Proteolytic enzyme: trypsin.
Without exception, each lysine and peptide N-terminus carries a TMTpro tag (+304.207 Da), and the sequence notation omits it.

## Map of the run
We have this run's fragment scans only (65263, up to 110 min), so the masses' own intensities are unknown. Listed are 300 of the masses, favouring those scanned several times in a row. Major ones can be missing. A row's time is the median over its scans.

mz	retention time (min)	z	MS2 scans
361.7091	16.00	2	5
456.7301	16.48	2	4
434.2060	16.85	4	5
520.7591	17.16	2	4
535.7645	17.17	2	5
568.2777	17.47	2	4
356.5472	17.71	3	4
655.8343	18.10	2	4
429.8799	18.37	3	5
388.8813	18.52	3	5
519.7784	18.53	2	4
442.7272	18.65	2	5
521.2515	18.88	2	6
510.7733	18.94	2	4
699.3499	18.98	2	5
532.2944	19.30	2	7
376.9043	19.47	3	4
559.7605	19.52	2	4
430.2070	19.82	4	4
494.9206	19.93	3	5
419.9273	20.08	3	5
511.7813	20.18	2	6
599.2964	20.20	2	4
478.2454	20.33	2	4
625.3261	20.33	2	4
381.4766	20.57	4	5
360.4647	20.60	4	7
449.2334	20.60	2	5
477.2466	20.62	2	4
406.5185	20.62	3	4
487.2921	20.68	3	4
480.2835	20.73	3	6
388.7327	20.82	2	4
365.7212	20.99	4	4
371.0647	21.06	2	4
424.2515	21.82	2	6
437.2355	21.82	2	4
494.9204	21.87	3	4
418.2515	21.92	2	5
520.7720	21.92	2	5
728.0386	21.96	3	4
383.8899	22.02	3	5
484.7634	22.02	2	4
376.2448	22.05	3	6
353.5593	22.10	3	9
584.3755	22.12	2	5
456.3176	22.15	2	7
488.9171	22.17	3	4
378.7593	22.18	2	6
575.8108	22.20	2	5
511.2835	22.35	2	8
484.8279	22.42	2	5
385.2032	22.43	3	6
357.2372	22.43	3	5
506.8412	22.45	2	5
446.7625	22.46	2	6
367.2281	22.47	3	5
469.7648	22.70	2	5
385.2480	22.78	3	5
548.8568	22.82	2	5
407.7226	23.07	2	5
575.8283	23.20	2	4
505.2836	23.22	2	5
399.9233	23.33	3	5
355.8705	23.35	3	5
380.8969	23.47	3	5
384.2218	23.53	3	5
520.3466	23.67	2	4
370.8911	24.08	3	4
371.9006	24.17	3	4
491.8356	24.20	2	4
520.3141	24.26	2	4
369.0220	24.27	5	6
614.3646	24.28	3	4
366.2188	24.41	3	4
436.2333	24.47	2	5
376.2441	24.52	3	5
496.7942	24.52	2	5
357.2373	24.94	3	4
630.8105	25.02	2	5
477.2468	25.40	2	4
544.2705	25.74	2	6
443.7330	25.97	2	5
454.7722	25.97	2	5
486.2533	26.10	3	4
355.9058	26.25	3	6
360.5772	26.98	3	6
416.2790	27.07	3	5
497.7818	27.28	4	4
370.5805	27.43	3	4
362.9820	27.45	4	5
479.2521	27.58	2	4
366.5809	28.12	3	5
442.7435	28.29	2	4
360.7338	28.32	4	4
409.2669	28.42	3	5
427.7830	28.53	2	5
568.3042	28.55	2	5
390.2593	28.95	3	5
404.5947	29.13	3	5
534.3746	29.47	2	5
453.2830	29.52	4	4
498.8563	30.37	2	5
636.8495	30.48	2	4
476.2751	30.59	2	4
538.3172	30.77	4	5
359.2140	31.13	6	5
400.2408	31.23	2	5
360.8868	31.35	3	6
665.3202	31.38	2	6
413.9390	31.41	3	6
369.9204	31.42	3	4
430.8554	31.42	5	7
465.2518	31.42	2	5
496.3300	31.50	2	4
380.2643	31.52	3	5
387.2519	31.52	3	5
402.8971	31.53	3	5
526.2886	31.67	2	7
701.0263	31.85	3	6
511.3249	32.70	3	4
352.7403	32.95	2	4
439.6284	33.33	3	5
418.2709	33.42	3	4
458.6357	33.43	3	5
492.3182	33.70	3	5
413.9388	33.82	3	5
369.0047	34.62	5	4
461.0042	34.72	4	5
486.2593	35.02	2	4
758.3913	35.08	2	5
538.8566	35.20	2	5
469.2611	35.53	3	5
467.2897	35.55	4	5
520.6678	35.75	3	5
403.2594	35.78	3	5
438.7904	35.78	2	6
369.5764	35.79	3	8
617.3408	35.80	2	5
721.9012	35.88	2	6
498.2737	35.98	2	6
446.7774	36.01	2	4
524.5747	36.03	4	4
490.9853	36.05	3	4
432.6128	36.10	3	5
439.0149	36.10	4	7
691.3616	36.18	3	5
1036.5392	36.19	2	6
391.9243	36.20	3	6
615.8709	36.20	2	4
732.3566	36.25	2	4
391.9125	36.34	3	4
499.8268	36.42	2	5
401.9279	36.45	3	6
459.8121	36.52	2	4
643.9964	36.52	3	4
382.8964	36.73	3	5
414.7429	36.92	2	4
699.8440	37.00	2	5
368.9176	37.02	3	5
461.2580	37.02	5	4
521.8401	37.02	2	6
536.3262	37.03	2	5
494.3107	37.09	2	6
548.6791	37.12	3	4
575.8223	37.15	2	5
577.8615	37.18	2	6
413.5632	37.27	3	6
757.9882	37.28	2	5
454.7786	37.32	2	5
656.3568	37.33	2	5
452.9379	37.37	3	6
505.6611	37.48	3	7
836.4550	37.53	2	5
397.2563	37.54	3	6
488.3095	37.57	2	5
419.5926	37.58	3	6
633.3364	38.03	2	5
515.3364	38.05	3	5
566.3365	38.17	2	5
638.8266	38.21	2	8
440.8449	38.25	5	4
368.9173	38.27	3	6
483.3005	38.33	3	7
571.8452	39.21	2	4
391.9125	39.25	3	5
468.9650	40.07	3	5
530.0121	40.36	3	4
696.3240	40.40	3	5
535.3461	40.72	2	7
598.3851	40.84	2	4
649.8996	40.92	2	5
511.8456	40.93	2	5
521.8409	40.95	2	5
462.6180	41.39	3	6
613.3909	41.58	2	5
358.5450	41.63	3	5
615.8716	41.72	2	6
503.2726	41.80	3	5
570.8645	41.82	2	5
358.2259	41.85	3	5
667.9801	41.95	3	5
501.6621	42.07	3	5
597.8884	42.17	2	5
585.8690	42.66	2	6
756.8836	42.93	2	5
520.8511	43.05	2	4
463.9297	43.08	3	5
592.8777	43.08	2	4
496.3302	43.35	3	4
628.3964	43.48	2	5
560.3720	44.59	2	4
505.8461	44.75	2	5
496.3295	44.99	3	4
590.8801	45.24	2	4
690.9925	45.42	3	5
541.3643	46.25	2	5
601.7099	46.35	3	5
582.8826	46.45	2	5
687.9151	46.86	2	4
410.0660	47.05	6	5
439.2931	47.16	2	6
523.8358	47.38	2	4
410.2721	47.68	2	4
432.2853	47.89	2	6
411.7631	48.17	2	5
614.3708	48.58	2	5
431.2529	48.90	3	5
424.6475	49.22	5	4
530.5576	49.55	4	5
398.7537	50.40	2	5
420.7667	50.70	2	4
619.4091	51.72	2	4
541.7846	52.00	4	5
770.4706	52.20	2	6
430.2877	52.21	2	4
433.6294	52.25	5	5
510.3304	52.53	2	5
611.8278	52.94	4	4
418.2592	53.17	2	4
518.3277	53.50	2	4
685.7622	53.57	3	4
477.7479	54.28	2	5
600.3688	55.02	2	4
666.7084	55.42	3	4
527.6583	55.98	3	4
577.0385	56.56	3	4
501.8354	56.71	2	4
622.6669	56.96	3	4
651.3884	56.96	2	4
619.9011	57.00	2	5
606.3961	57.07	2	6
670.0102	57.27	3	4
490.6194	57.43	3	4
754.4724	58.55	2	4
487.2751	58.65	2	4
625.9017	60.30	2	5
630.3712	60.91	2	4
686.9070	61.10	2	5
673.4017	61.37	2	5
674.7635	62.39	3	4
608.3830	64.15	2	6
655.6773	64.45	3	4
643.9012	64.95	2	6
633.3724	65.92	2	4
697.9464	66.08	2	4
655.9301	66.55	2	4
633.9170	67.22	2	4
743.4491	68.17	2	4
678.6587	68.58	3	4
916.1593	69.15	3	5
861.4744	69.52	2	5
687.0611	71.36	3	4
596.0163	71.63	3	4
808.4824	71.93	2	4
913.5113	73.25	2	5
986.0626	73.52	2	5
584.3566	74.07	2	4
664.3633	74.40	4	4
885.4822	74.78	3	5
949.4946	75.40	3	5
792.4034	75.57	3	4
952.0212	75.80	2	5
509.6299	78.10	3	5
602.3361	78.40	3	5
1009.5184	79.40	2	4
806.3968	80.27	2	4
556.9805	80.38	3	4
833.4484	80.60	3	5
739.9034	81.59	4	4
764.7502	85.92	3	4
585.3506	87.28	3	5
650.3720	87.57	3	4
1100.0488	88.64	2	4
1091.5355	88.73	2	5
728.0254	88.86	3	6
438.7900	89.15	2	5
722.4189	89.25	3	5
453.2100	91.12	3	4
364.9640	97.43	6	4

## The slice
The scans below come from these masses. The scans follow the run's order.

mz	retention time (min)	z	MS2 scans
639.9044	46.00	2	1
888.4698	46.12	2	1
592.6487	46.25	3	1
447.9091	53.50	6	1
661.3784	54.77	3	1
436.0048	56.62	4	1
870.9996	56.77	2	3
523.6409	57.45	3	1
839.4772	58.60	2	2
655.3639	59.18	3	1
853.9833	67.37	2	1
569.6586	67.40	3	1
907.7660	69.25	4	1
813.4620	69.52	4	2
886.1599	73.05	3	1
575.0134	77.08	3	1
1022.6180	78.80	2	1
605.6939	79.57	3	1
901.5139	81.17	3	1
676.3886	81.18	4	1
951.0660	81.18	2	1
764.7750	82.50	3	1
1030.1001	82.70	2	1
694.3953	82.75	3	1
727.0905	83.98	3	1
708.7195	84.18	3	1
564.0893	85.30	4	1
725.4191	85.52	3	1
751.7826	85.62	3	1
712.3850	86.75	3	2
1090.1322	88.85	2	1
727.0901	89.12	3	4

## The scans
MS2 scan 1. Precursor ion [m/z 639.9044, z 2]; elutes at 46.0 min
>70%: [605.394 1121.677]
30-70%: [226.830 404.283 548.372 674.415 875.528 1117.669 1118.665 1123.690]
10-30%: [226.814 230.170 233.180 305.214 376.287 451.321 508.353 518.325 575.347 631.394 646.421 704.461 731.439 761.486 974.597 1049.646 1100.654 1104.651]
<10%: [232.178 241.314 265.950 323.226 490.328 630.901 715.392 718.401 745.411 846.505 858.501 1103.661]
Assigned peaks: 605.39 y3, 674.42 b4, 404.28 b1, 548.37 y2, 875.53 y6, 575.35 b3, 731.44 b5, 305.21 cleaved tag, 451.32 y1, 646.42 a4, 518.33 b2, 376.29 a1, 761.49 y5, 631.39 parent-17(2+), 704.46 y4, 630.90 parent-18(2+), 858.50 y6-17, 490.33 a2
Hits:
1. VNGVGPK [almost certain]

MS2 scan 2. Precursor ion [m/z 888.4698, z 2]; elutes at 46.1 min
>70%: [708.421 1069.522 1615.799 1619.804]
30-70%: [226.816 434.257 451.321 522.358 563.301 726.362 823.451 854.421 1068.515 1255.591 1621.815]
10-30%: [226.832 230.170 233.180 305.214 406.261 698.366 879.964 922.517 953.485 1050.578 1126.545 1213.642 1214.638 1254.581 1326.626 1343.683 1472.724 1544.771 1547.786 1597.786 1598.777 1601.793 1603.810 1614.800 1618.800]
Assigned peaks: 708.42 y4, 1069.52 b6 M+1, 1068.52 b6, 854.42 b4, 434.26 b1, 563.30 b2, 823.45 y5, 451.32 y1, 726.36 b3, 522.36 y2, 953.49 b5, 879.96 parent-17(2+), 922.52 y6, 305.21 cleaved tag, 1254.58 b8, 698.37 a3, 406.26 a1, 1050.58 y7, 1213.64 y8
Hits:
1. EEYQVDGEAK [almost certain]

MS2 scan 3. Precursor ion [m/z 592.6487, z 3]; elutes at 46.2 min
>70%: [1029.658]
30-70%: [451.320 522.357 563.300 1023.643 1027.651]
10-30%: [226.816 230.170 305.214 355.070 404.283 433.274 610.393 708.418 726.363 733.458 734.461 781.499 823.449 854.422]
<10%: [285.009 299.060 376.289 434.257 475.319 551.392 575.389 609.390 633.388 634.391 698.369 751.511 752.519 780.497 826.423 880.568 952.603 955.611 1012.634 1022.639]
Same neutral mass as scan 2, at another charge and at about the same time. Recurring here: scan 2's b1, b2, b3, b4, y1, y2, y4 and y5.
Assigned peaks: 563.30 b2, 451.32 y1, 522.36 y2, 726.36 b3, 854.42 b4, 305.21 cleaved tag, 708.42 y4, 823.45 y5, 434.26 b1, 633.39 y3-18, 826.42 a4, 698.37 a3
Hits:
1. EEYQVDGEAK [almost certain]

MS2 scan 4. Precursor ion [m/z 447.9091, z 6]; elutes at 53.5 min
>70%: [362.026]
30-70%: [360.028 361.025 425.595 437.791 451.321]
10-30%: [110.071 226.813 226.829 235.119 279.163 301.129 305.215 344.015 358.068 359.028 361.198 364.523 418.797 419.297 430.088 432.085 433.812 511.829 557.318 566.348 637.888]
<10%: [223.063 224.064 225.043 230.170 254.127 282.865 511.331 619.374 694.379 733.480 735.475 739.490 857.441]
Assigned peaks: 437.79 b2(2+), 425.60 b6(3+), 557.32 y4, 305.22 cleaved tag, 279.16 y4(2+), 110.07 imm. H, 637.89 b6(2+), 361.20 y2, 364.52 y8(3+), 694.38 y5, 857.44 y6
Hits:
1. KHIATDMADPHYHPVWR [highly likely]

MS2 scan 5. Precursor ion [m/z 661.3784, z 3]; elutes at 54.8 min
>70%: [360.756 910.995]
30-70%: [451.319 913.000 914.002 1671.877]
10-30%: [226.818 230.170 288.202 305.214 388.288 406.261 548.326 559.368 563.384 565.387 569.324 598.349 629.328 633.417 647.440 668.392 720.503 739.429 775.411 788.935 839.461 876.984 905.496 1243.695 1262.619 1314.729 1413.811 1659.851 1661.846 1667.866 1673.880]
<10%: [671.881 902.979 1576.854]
Assigned peaks: 360.76 y3(2+), 451.32 y1, 1262.62 b9, 1314.73 y9, 668.39 b3, 406.26 b1, 720.50 y3, 1243.70 y8, 788.94 y11(2+), 569.32 b2, 305.21 cleaved tag, 1413.81 y10, 739.43 b4, 1576.85 y11
Hits:
1. TYVAGTSYDLRK [almost certain]

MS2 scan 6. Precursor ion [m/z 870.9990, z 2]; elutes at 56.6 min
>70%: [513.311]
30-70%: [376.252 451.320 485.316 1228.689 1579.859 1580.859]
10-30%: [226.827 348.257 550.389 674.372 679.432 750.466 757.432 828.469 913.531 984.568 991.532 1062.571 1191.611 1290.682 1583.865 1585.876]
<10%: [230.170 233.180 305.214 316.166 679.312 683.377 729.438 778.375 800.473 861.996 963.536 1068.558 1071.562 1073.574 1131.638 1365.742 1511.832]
Assigned peaks: 513.31 b2, 376.25 b1, 1228.69 y8, 485.32 a2, 451.32 y1, 550.39 y2, 750.47 y4, 828.47 b5, 1191.61 b8, 674.37 y9-18(2+), 913.53 y5, 991.53 b6, 984.57 y6, 757.43 b4, 679.43 y3, 1290.68 b9, 348.26 a1, 1062.57 b7, 1131.64 y7, 305.21 cleaved tag, 1365.74 y9, 679.31 int. PFAYAE, 683.38 y9(2+), 316.17 int. PFA, 729.44 a4, 862.00 parent-18(2+), 800.47 a5, 963.54 a6
Hits:
1. AHPFAYAEVK [almost certain]

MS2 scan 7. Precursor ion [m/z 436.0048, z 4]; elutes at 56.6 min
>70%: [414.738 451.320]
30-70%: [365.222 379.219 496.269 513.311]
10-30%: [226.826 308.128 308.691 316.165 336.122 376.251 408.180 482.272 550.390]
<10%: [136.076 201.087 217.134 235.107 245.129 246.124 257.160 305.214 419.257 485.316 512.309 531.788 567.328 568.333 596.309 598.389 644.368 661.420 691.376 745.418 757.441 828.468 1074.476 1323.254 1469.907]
Same neutral mass as scan 6, in a different charge state and at about the same time. Shared peaks include scan 6's b1, b2, b5, y1 and y2.
Assigned peaks: 414.74 b5(2+), 451.32 y1, 379.22 b4(2+), 513.31 b2, 496.27 b6(2+), 550.39 y2, 376.25 b1, 316.17 int. PFA, 257.16 b2(2+), 305.21 cleaved tag, 531.79 b7(2+), 245.13 int. PF, 485.32 a2, 217.13 int. PF-28, 136.08 imm. Y, 828.47 b5, 596.31 b8(2+), 661.42 y3-18, 201.09 int. AE, 235.11 int. AY
Hits:
1. AHPFAYAEVK [almost certain]

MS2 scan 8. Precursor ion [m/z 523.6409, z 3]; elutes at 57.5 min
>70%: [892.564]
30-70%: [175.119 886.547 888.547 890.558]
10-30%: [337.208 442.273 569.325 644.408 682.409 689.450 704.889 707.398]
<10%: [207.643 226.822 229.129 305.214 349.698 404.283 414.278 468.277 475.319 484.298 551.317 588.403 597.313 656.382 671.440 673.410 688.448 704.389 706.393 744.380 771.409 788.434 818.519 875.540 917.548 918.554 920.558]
Assigned peaks: 175.12 y1, 337.21 y6(2+), 569.33 b2, 682.41 b3, 771.41 y7-17, 673.41 y6, 468.28 b1, 551.32 y10(2+), 484.30 y4-17, 656.38 y6-17, 305.21 cleaved tag, 788.43 y7
Hits:
1. YTLVDTAGLRR [almost certain]

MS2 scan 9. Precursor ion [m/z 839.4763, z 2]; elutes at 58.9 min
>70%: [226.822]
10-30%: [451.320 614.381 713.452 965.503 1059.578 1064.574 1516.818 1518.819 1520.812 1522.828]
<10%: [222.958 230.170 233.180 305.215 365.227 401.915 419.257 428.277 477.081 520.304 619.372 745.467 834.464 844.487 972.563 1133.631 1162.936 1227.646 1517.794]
Assigned peaks: 614.38 y2, 1064.57 b7, 965.50 b6, 451.32 y1, 1059.58 y6, 713.45 y3, 619.37 b3, 520.30 b2, 844.49 y4, 834.46 b5, 305.22 cleaved tag, 1227.65 b8, 419.26 b1
Hits:
1. NTVSQMVYK [almost certain]

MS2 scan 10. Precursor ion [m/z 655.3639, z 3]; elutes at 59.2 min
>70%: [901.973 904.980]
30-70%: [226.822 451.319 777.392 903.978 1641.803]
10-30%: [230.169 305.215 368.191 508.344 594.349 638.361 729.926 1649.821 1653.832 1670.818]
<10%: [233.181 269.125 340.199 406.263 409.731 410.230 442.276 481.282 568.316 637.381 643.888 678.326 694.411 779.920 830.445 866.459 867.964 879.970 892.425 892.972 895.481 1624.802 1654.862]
Assigned peaks: 777.39 y7, 594.35 b5(2+), 729.93 b8(2+), 305.22 cleaved tag, 678.33 y6, 643.89 b6(2+), 892.43 y8, 779.92 y11(2+), 694.41 b7(2+), 895.48 b11(2+), 406.26 b1
Hits:
1. TFSKDVTAMAER [almost certain]

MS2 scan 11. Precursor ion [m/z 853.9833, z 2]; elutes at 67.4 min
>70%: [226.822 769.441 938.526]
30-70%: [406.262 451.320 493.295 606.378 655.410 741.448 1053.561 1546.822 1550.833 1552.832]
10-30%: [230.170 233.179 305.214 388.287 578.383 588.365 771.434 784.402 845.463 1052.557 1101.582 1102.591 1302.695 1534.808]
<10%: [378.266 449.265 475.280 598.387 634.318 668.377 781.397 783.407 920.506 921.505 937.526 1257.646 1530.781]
Assigned peaks: 938.53 y6, 769.44 b4, 606.38 b3, 655.41 y3, 451.32 y1, 406.26 b1, 493.30 b2, 741.45 a4, 578.38 a3, 305.21 cleaved tag, 1052.56 b7, 588.37 b3-18, 1101.58 y7, 845.46 parent-17(2+), 475.28 b2-18, 598.39 y2, 937.53 b6, 378.27 a1, 921.51 y6-17
Hits:
1. TSLYPADGFK [almost certain]

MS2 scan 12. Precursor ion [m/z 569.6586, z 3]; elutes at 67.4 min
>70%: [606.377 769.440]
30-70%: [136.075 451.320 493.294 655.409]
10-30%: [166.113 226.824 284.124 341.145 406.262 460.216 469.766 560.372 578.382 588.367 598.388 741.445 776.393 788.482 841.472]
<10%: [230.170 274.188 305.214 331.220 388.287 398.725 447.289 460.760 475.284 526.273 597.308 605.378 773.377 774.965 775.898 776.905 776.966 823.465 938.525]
The same neutral mass as scan 11, in a different charge state and at about the same time. Recurring here: scan 11's b1, b2, b3, b4, y1, y2, y3 and y6.
Assigned peaks: 606.38 b3, 769.44 b4, 451.32 y1, 493.29 b2, 136.08 imm. Y, 655.41 y3, 578.38 a3, 741.45 a4, 284.12 int. PAD, 841.47 y5, 598.39 y2, 469.77 y6(2+), 588.37 b3-18, 406.26 b1, 341.15 int. PADG, 475.28 b2-18, 938.53 y6, 305.21 cleaved tag, 460.76 y6-18(2+), 823.47 y5-18
Hits:
1. TSLYPADGFK [almost certain]

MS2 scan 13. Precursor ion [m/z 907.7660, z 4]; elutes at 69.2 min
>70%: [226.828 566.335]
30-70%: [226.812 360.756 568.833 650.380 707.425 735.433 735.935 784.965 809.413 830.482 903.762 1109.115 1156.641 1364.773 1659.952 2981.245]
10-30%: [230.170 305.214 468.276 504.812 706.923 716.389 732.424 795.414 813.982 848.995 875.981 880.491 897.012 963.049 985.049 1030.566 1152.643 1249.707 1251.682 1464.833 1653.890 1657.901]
Assigned peaks: 566.34 b5(2+), 1156.64 y20-17(2+), 568.83 y7(2+), 784.97 b10(2+), 735.94 b9(2+) M+1, 650.38 b7(2+), 360.76 y3(2+), 830.48 y12(2+), 735.43 b9(2+), 1659.95 y12, 1364.77 y9, 985.05 b15(2+), 1251.68 y8, 706.92 b8(2+), 1030.57 y17(2+), 468.28 b1, 849.00 b12(2+), 732.42 y10(2+), 305.21 cleaved tag
Hits:
1. YSSGKPAIGVGAGNTPVVIDETADIKR [almost certain]

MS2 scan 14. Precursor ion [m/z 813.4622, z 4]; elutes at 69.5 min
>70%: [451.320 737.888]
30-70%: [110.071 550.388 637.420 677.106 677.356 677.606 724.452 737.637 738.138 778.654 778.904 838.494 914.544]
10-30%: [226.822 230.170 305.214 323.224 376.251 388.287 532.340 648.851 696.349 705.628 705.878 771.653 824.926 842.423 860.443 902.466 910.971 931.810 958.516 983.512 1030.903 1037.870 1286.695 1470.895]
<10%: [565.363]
Assigned peaks: 451.32 y1, 914.54 y11(2+), 110.07 imm. H, 958.52 b6, 532.34 b2, 305.21 cleaved tag, 1286.70 b9, 565.36 y2
Hits:
1. LNPDVDINTHPYIATGLKDNK [highly likely]

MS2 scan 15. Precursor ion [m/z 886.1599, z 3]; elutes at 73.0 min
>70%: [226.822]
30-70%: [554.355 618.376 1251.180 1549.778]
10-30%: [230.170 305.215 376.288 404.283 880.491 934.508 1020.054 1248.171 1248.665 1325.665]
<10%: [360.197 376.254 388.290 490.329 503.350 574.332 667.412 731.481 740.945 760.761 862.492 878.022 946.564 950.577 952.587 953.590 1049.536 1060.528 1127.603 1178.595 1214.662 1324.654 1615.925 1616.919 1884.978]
Assigned peaks: 1549.78 y13, 554.36 b5(2+), 618.38 b3, 934.51 y8, 404.28 b1, 880.49 parent-17(3+), 1020.05 y15(2+), 376.29 a1, 305.22 cleaved tag, 503.35 b2, 1049.54 y9, 574.33 y5, 360.20 y3, 1324.65 y11
Hits:
1. VVDGKPQFQDNFVTLANR [almost certain]

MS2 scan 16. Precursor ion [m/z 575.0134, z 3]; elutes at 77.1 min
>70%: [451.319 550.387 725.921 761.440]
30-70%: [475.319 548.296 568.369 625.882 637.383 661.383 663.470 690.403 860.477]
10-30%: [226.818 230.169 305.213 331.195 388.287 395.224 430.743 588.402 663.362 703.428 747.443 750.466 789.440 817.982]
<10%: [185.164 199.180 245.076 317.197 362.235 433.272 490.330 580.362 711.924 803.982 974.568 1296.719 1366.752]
Assigned peaks: 548.30 b2, 637.38 y3, 661.38 b3, 860.48 b5, 789.44 b4, 750.47 y4, 305.21 cleaved tag, 580.36 y2, 433.27 b1
Hits:
1. QDLQALLGKE [almost certain]

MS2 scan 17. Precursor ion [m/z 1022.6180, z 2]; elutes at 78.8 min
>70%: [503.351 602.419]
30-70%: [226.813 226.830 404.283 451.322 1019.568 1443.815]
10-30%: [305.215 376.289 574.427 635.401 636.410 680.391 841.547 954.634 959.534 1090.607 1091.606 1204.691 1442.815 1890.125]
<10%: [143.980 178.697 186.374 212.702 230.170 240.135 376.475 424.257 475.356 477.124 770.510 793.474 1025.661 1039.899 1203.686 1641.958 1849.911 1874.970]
Assigned peaks: 602.42 b3, 503.35 b2, 404.28 b1, 1019.57 y6, 451.32 y1, 1442.82 y11, 1091.61 y7 M+1, 376.29 a1, 305.22 cleaved tag, 1090.61 y7, 680.39 y3, 841.55 b6, 574.43 a3, 954.63 b7, 424.26 int. PAAIA, 1025.66 b8, 770.51 b5, 793.47 y4, 475.36 a2, 1203.69 y8, 240.14 int. PAA
Hits:
1. VVVPAAIAPEINDK [almost certain]

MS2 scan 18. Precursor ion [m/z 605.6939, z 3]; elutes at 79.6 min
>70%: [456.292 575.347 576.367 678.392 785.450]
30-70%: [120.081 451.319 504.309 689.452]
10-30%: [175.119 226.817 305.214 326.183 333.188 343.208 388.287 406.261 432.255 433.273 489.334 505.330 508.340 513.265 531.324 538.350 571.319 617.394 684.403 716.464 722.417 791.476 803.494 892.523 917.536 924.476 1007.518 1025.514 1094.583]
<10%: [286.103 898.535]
Assigned peaks: 576.37 b3, 785.45 y7, 456.29 y4, 689.45 b4, 803.49 b5, 917.54 b6, 505.33 b2, 684.40 y6, 343.21 y3, 571.32 y5, 326.18 y3-17, 406.26 b1, 175.12 y1, 305.21 cleaved tag, 898.54 y8
Hits:
1. TVALNNITLDIPAR [almost certain]

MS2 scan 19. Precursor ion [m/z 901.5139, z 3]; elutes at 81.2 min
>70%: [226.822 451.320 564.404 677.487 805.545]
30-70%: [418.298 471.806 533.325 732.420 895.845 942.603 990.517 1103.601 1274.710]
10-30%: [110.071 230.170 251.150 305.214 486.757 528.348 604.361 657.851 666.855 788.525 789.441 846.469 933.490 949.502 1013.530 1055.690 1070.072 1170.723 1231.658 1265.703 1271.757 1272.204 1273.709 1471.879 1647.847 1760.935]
Assigned peaks: 677.49 y3, 451.32 y1, 564.40 y2, 805.55 y4, 1103.60 b9, 990.52 b8, 942.60 y5, 533.33 b2, 732.42 b4, 471.81 y5(2+), 895.85 parent-17(3+), 418.30 b1, 788.53 y4-17, 1070.07 b18(2+), 1647.85 b14, 110.07 imm. H, 1271.76 y8, 1231.66 b10, 1013.53 b17(2+), 933.49 b7, 949.50 b16(2+), 604.36 b3, 846.47 b6, 305.21 cleaved tag, 789.44 b5, 1760.94 b15, 1055.69 y6, 251.15 int. LH, 1471.88 y10, 1170.72 y7, 528.35 y6(2+)
Hits:
1. IDAQGGSGIQTVTDLHQLLK [almost certain]

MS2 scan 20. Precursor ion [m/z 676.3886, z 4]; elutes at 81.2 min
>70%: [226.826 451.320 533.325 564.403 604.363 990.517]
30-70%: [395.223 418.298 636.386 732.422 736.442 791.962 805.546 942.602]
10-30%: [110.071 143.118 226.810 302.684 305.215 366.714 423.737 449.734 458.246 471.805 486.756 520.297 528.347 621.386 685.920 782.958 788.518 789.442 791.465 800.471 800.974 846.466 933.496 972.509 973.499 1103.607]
The same neutral mass as scan 19, at another charge and at about the same time. The peaks in common include that scan's b8, b9, y1, y2, y4, y5, y5(2+) and y6(2+).
Assigned peaks: 533.33 b2, 451.32 y1, 604.36 b3, 564.40 y2, 990.52 b8, 732.42 b4, 805.55 y4, 791.96 y11-17(2+), 418.30 b1, 736.44 y10(2+), 636.39 y8(2+), 942.60 y5, 471.81 y5(2+), 933.50 b7, 685.92 y9(2+), 791.47 y11-18(2+), 800.97 y11(2+) M+1, 789.44 b5, 800.47 y11(2+), 846.47 b6, 788.52 y4-17, 528.35 y6(2+), 110.07 imm. H, 972.51 b8-18, 973.50 b8-17, 305.22 cleaved tag, 1103.61 b9
Hits:
1. IDAQGGSGIQTVTDLHQLLK [almost certain]

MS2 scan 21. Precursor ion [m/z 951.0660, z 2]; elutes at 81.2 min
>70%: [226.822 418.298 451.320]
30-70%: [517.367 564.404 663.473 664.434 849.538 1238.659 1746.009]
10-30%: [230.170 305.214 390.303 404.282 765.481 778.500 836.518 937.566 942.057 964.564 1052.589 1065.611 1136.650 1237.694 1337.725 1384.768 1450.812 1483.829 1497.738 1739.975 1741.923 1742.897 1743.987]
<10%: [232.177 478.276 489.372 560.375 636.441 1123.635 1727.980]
Assigned peaks: 418.30 b1, 451.32 y1, 517.37 b2, 1238.66 b9, 849.54 y5, 664.43 b3, 663.47 y3, 564.40 y2, 390.30 a1, 1052.59 b7, 1337.73 b10, 765.48 b4, 1483.83 y11, 305.21 cleaved tag, 836.52 b5, 1450.81 b11, 1384.77 y10, 1237.69 y9, 937.57 b6, 1136.65 y8, 778.50 y4, 1065.61 y7, 964.56 y6, 942.06 parent-18(2+), 636.44 a3, 1123.64 b8, 489.37 a2
Hits:
1. IVFTATDADVIK [almost certain]

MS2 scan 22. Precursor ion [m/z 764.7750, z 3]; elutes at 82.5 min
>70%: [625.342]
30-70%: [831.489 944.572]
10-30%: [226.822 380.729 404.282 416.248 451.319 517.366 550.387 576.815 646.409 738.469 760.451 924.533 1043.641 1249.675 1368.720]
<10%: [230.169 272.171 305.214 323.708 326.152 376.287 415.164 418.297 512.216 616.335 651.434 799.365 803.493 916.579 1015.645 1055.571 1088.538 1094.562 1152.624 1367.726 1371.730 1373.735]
Assigned peaks: 625.34 y9(2+), 831.49 b5, 944.57 b6, 760.45 b4, 1043.64 b7, 451.32 y1, 1249.68 y9, 404.28 b1, 646.41 b3, 576.82 y8(2+), 517.37 b2, 550.39 y2, 924.53 y6, 738.47 y4, 1152.62 y8, 512.22 int. PPMGE, 651.43 y3, 305.21 cleaved tag, 1055.57 y7, 803.49 a5, 326.15 int. PPM, 376.29 a1, 916.58 a6, 415.16 int. PMGE, 616.34 y9-18(2+), 1015.65 a7
Hits:
1. VLENALVPPMGESTVK [almost certain]

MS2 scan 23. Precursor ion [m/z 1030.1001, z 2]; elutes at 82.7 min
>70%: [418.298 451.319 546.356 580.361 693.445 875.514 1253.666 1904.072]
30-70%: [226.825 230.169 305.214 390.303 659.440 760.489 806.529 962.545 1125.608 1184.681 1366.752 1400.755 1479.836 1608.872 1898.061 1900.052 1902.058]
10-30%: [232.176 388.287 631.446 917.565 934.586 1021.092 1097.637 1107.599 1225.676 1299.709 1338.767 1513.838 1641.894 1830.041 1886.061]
Assigned peaks: 451.32 y1, 418.30 b1, 546.36 b2, 875.51 b5, 580.36 y2, 1253.67 b8, 693.45 y3, 659.44 b3, 1184.68 y7, 1366.75 b9, 806.53 y4, 962.55 b6, 1125.61 b7, 1479.84 b10, 760.49 b4, 1400.76 y9, 305.21 cleaved tag, 1608.87 b11, 390.30 a1, 934.59 y5, 1021.09 parent-18(2+), 1299.71 y8, 1513.84 y10, 1641.89 y11, 1107.60 b7-18, 631.45 a3, 917.57 y5-17, 1225.68 a8
Hits:
1. LQLTDSYQLLEK [almost certain]

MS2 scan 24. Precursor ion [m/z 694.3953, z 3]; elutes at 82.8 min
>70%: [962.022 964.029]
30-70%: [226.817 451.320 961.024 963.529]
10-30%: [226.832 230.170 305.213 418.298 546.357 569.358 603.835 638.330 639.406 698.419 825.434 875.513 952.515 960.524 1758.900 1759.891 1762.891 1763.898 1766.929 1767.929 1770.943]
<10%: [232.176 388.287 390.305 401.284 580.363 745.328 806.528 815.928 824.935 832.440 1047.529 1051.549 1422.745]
Assigned peaks: nothing assigned
Hits: no peptide assigned

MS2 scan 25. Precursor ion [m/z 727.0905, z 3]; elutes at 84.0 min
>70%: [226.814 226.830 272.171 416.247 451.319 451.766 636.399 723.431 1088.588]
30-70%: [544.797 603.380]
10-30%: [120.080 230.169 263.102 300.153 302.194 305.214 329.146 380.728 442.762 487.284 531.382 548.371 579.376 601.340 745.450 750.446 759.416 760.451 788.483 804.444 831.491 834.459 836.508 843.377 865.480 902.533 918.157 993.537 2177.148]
Assigned peaks: 723.43 y4, 1088.59 b8, 451.32 y1, 636.40 y3, 902.53 b6, 831.49 b5, 531.38 b2, 836.51 y5, 760.45 b4, 305.21 cleaved tag, 579.38 y2, 329.15 int. AAAD, 300.15 int. ADL
Hits:
1. LLDNAAADLAAISGQK [almost certain]

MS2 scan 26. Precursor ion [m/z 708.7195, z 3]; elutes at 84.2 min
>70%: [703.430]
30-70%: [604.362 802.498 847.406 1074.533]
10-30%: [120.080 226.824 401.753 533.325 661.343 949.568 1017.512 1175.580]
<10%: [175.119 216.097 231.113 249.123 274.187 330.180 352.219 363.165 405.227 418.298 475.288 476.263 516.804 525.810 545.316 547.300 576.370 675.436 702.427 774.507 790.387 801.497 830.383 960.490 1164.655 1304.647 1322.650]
Assigned peaks: 703.43 b4, 847.41 y8, 802.50 b5, 604.36 b3, 1074.53 y11, 120.08 imm. F, 1175.58 y12, 1017.51 y10, 661.34 y6, 533.33 b2, 949.57 b6, 790.39 y7, 675.44 a4, 1322.65 y13, 175.12 y1, 960.49 y9, 476.26 y4, 1164.66 b9, 405.23 y3, 547.30 y5, 231.11 int. FT-18, 418.30 b1, 216.10 int. TGG, 774.51 a5, 274.19 y2, 363.17 int. FTGG, 249.12 int. FT, 576.37 a3, 1304.65 y13-18, 830.38 y8-17
Hits:
1. LDAVVFTGGIGENAAMVR [almost certain]

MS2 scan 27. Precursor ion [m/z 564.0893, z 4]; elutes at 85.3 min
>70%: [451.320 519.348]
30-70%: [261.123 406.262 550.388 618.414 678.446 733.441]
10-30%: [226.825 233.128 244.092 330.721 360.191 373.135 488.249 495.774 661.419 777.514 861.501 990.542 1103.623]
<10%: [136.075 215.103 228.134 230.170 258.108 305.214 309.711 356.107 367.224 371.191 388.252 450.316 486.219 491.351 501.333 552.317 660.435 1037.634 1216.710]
Assigned peaks: 451.32 y1, 519.35 b2, 618.41 b3, 550.39 y2, 406.26 b1, 261.12 int. PY, 733.44 b4, 678.45 y3, 990.54 b6, 233.13 int. PY-28, 661.42 y3-17, 777.51 y4, 360.19 int. PYV, 244.09 int. DQ, 373.14 int. DQE, 1103.62 b7, 488.25 int. PYVQ, 861.50 b5, 1216.71 b8, 258.11 int. QE, 501.33 b2-18, 491.35 a2, 228.13 int. VQ, 305.21 cleaved tag, 136.08 imm. Y, 215.10 int. VD, 1037.63 y6, 660.44 y3-18, 486.22 int. DQEL, 371.19 int. QEL
Hits:
1. TIVDQELLPYVQVK [almost certain]

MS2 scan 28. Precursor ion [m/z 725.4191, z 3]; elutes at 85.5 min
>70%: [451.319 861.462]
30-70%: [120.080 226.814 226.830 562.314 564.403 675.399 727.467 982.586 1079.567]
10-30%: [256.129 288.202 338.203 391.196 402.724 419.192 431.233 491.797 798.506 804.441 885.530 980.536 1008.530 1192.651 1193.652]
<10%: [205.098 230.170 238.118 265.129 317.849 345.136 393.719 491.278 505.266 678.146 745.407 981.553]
Assigned peaks: 861.46 b6, 451.32 y1, 982.59 y6, 564.40 y2, 1079.57 b8, 120.08 imm. F, 562.31 b3, 675.40 b4, 727.47 y3, 1008.53 b7, 804.44 b5, 491.80 y6(2+), 419.19 int. PSAY, 980.54 a7, 1193.65 b9 M+1, 885.53 y5, 798.51 y4, 256.13 int. PSA, 1192.65 b9, 238.12 int. PSA-18, 491.28 b2, 205.10 int. GF
Hits:
1. GEALEGFAIPSAYIK [almost certain]

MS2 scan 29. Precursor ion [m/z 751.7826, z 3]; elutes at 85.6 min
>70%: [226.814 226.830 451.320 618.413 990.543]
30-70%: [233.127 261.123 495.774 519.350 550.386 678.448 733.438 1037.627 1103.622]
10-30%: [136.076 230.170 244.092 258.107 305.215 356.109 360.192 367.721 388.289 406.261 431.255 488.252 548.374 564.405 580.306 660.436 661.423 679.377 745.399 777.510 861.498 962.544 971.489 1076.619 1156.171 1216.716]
Same neutral mass as scan 27, at another charge and at about the same time. Shared peaks include scan 27's b6, b7, b8, y1, y2, y3, y4 and y6.
Assigned peaks: 451.32 y1, 618.41 b3, 990.54 b6, 550.39 y2, 678.45 y3, 519.35 b2, 1037.63 y6, 733.44 b4, 261.12 int. PY, 1103.62 b7, 233.13 int. PY-28, 861.50 b5, 244.09 int. DQ, 661.42 y3-17, 360.19 int. PYV, 1216.72 b8, 777.51 y4, 406.26 b1, 258.11 int. QE, 962.54 a6, 660.44 y3-18, 136.08 imm. Y, 488.25 int. PYVQ, 305.22 cleaved tag
Hits:
1. TIVDQELLPYVQVK [almost certain]

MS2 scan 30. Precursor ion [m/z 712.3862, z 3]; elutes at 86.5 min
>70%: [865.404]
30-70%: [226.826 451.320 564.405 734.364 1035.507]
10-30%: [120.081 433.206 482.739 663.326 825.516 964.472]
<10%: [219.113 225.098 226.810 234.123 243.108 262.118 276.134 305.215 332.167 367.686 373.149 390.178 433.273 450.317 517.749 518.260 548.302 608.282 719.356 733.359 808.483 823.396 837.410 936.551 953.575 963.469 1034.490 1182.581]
Assigned peaks: 865.40 b5, 451.32 y1, 734.36 b4, 564.41 y2, 1035.51 b7, 964.47 b6, 825.52 y4, 663.33 b3, 120.08 imm. F, 953.58 y5, 276.13 int. FQ, 305.22 cleaved tag, 1182.58 b8, 837.41 a5, 548.30 b2, 219.11 int. AF, 243.11 int. QN, 234.12 int. NF-28, 262.12 int. NF, 936.55 y5-17, 433.27 b1, 390.18 int. FQN, 808.48 y4-17
Hits:
1. QDDAMVAFQNFIK [almost certain]

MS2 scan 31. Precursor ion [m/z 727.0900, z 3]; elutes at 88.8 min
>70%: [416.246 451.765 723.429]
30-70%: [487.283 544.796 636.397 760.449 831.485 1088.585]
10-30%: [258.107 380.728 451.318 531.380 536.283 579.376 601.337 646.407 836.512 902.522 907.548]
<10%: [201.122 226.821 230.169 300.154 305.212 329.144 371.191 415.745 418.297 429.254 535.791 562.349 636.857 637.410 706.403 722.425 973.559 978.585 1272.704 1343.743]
Same precursor as scan 25, but 5 min later. Shared peaks include that scan's b5, b6, b8, y1, y2, y3, y4 and y5.
Assigned peaks: 723.43 y4, 1088.59 b8, 636.40 y3, 760.45 b4, 831.49 b5, 451.32 y1, 836.51 y5, 902.52 b6, 646.41 b3, 579.38 y2, 907.55 y6, 258.11 int. AAD, 531.38 b2, 973.56 b7, 418.30 b1, 978.59 y7, 1272.70 b10, 300.15 int. ADL, 562.35 y2-17, 1343.74 b11, 371.19 int. AADL, 706.40 y4-17, 305.21 cleaved tag, 329.14 int. AAAD, 201.12 int. IS
Hits:
1. LLDNAAADLAAISGQK [almost certain]

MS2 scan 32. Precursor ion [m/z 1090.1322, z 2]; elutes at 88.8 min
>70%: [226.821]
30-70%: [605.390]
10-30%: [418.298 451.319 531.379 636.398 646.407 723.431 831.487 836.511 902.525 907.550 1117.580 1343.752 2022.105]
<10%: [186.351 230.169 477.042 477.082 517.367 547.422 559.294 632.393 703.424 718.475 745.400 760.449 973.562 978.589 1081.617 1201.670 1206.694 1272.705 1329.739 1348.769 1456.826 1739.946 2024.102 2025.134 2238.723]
The same neutral mass as scan 25, at another charge, but 5 min later. The peaks in common include scan 25's b2, b4, b5, b6, y1, y3, y4 and y5.
Assigned peaks: 418.30 b1, 723.43 y4, 831.49 b5, 646.41 b3, 451.32 y1, 636.40 y3, 907.55 y6, 1343.75 b11, 902.53 b6, 836.51 y5, 531.38 b2, 1201.67 b9, 760.45 b4, 973.56 b7, 1456.83 b12, 978.59 y7, 1272.71 b10, 1081.62 parent-17(2+), 1348.77 y11, 1206.69 y9
Hits:
1. LLDNAAADLAAISGQK [almost certain]

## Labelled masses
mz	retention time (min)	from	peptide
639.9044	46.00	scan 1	VNGVGPK
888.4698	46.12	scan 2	EEYQVDGEAK
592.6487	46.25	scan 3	EEYQVDGEAK
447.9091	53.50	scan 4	KHIATDMADPHYHPVWR
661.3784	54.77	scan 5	TYVAGTSYDLRK
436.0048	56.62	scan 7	AHPFAYAEVK
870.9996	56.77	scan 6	AHPFAYAEVK
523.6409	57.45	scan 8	YTLVDTAGLRR
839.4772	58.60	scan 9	NTVSQMVYK
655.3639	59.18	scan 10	TFSKDVTAMAER
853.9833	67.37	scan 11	TSLYPADGFK
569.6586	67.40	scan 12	TSLYPADGFK
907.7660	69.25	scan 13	YSSGKPAIGVGAGNTPVVIDETADIKR
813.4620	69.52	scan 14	LNPDVDINTHPYIATGLKDNK
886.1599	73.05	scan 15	VVDGKPQFQDNFVTLANR
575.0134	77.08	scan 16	QDLQALLGKE
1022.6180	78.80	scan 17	VVVPAAIAPEINDK
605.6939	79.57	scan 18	TVALNNITLDIPAR
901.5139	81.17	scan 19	IDAQGGSGIQTVTDLHQLLK
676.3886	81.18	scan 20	IDAQGGSGIQTVTDLHQLLK
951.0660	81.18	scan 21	IVFTATDADVIK
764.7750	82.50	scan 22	VLENALVPPMGESTVK
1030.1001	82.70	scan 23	LQLTDSYQLLEK
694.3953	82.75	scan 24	unlabelled
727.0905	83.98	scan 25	LLDNAAADLAAISGQK
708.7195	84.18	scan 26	LDAVVFTGGIGENAAMVR
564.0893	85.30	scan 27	TIVDQELLPYVQVK
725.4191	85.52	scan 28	GEALEGFAIPSAYIK
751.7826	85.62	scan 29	TIVDQELLPYVQVK
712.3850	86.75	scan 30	QDDAMVAFQNFIK
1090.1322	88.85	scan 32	LLDNAAADLAAISGQK
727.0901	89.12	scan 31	LLDNAAADLAAISGQK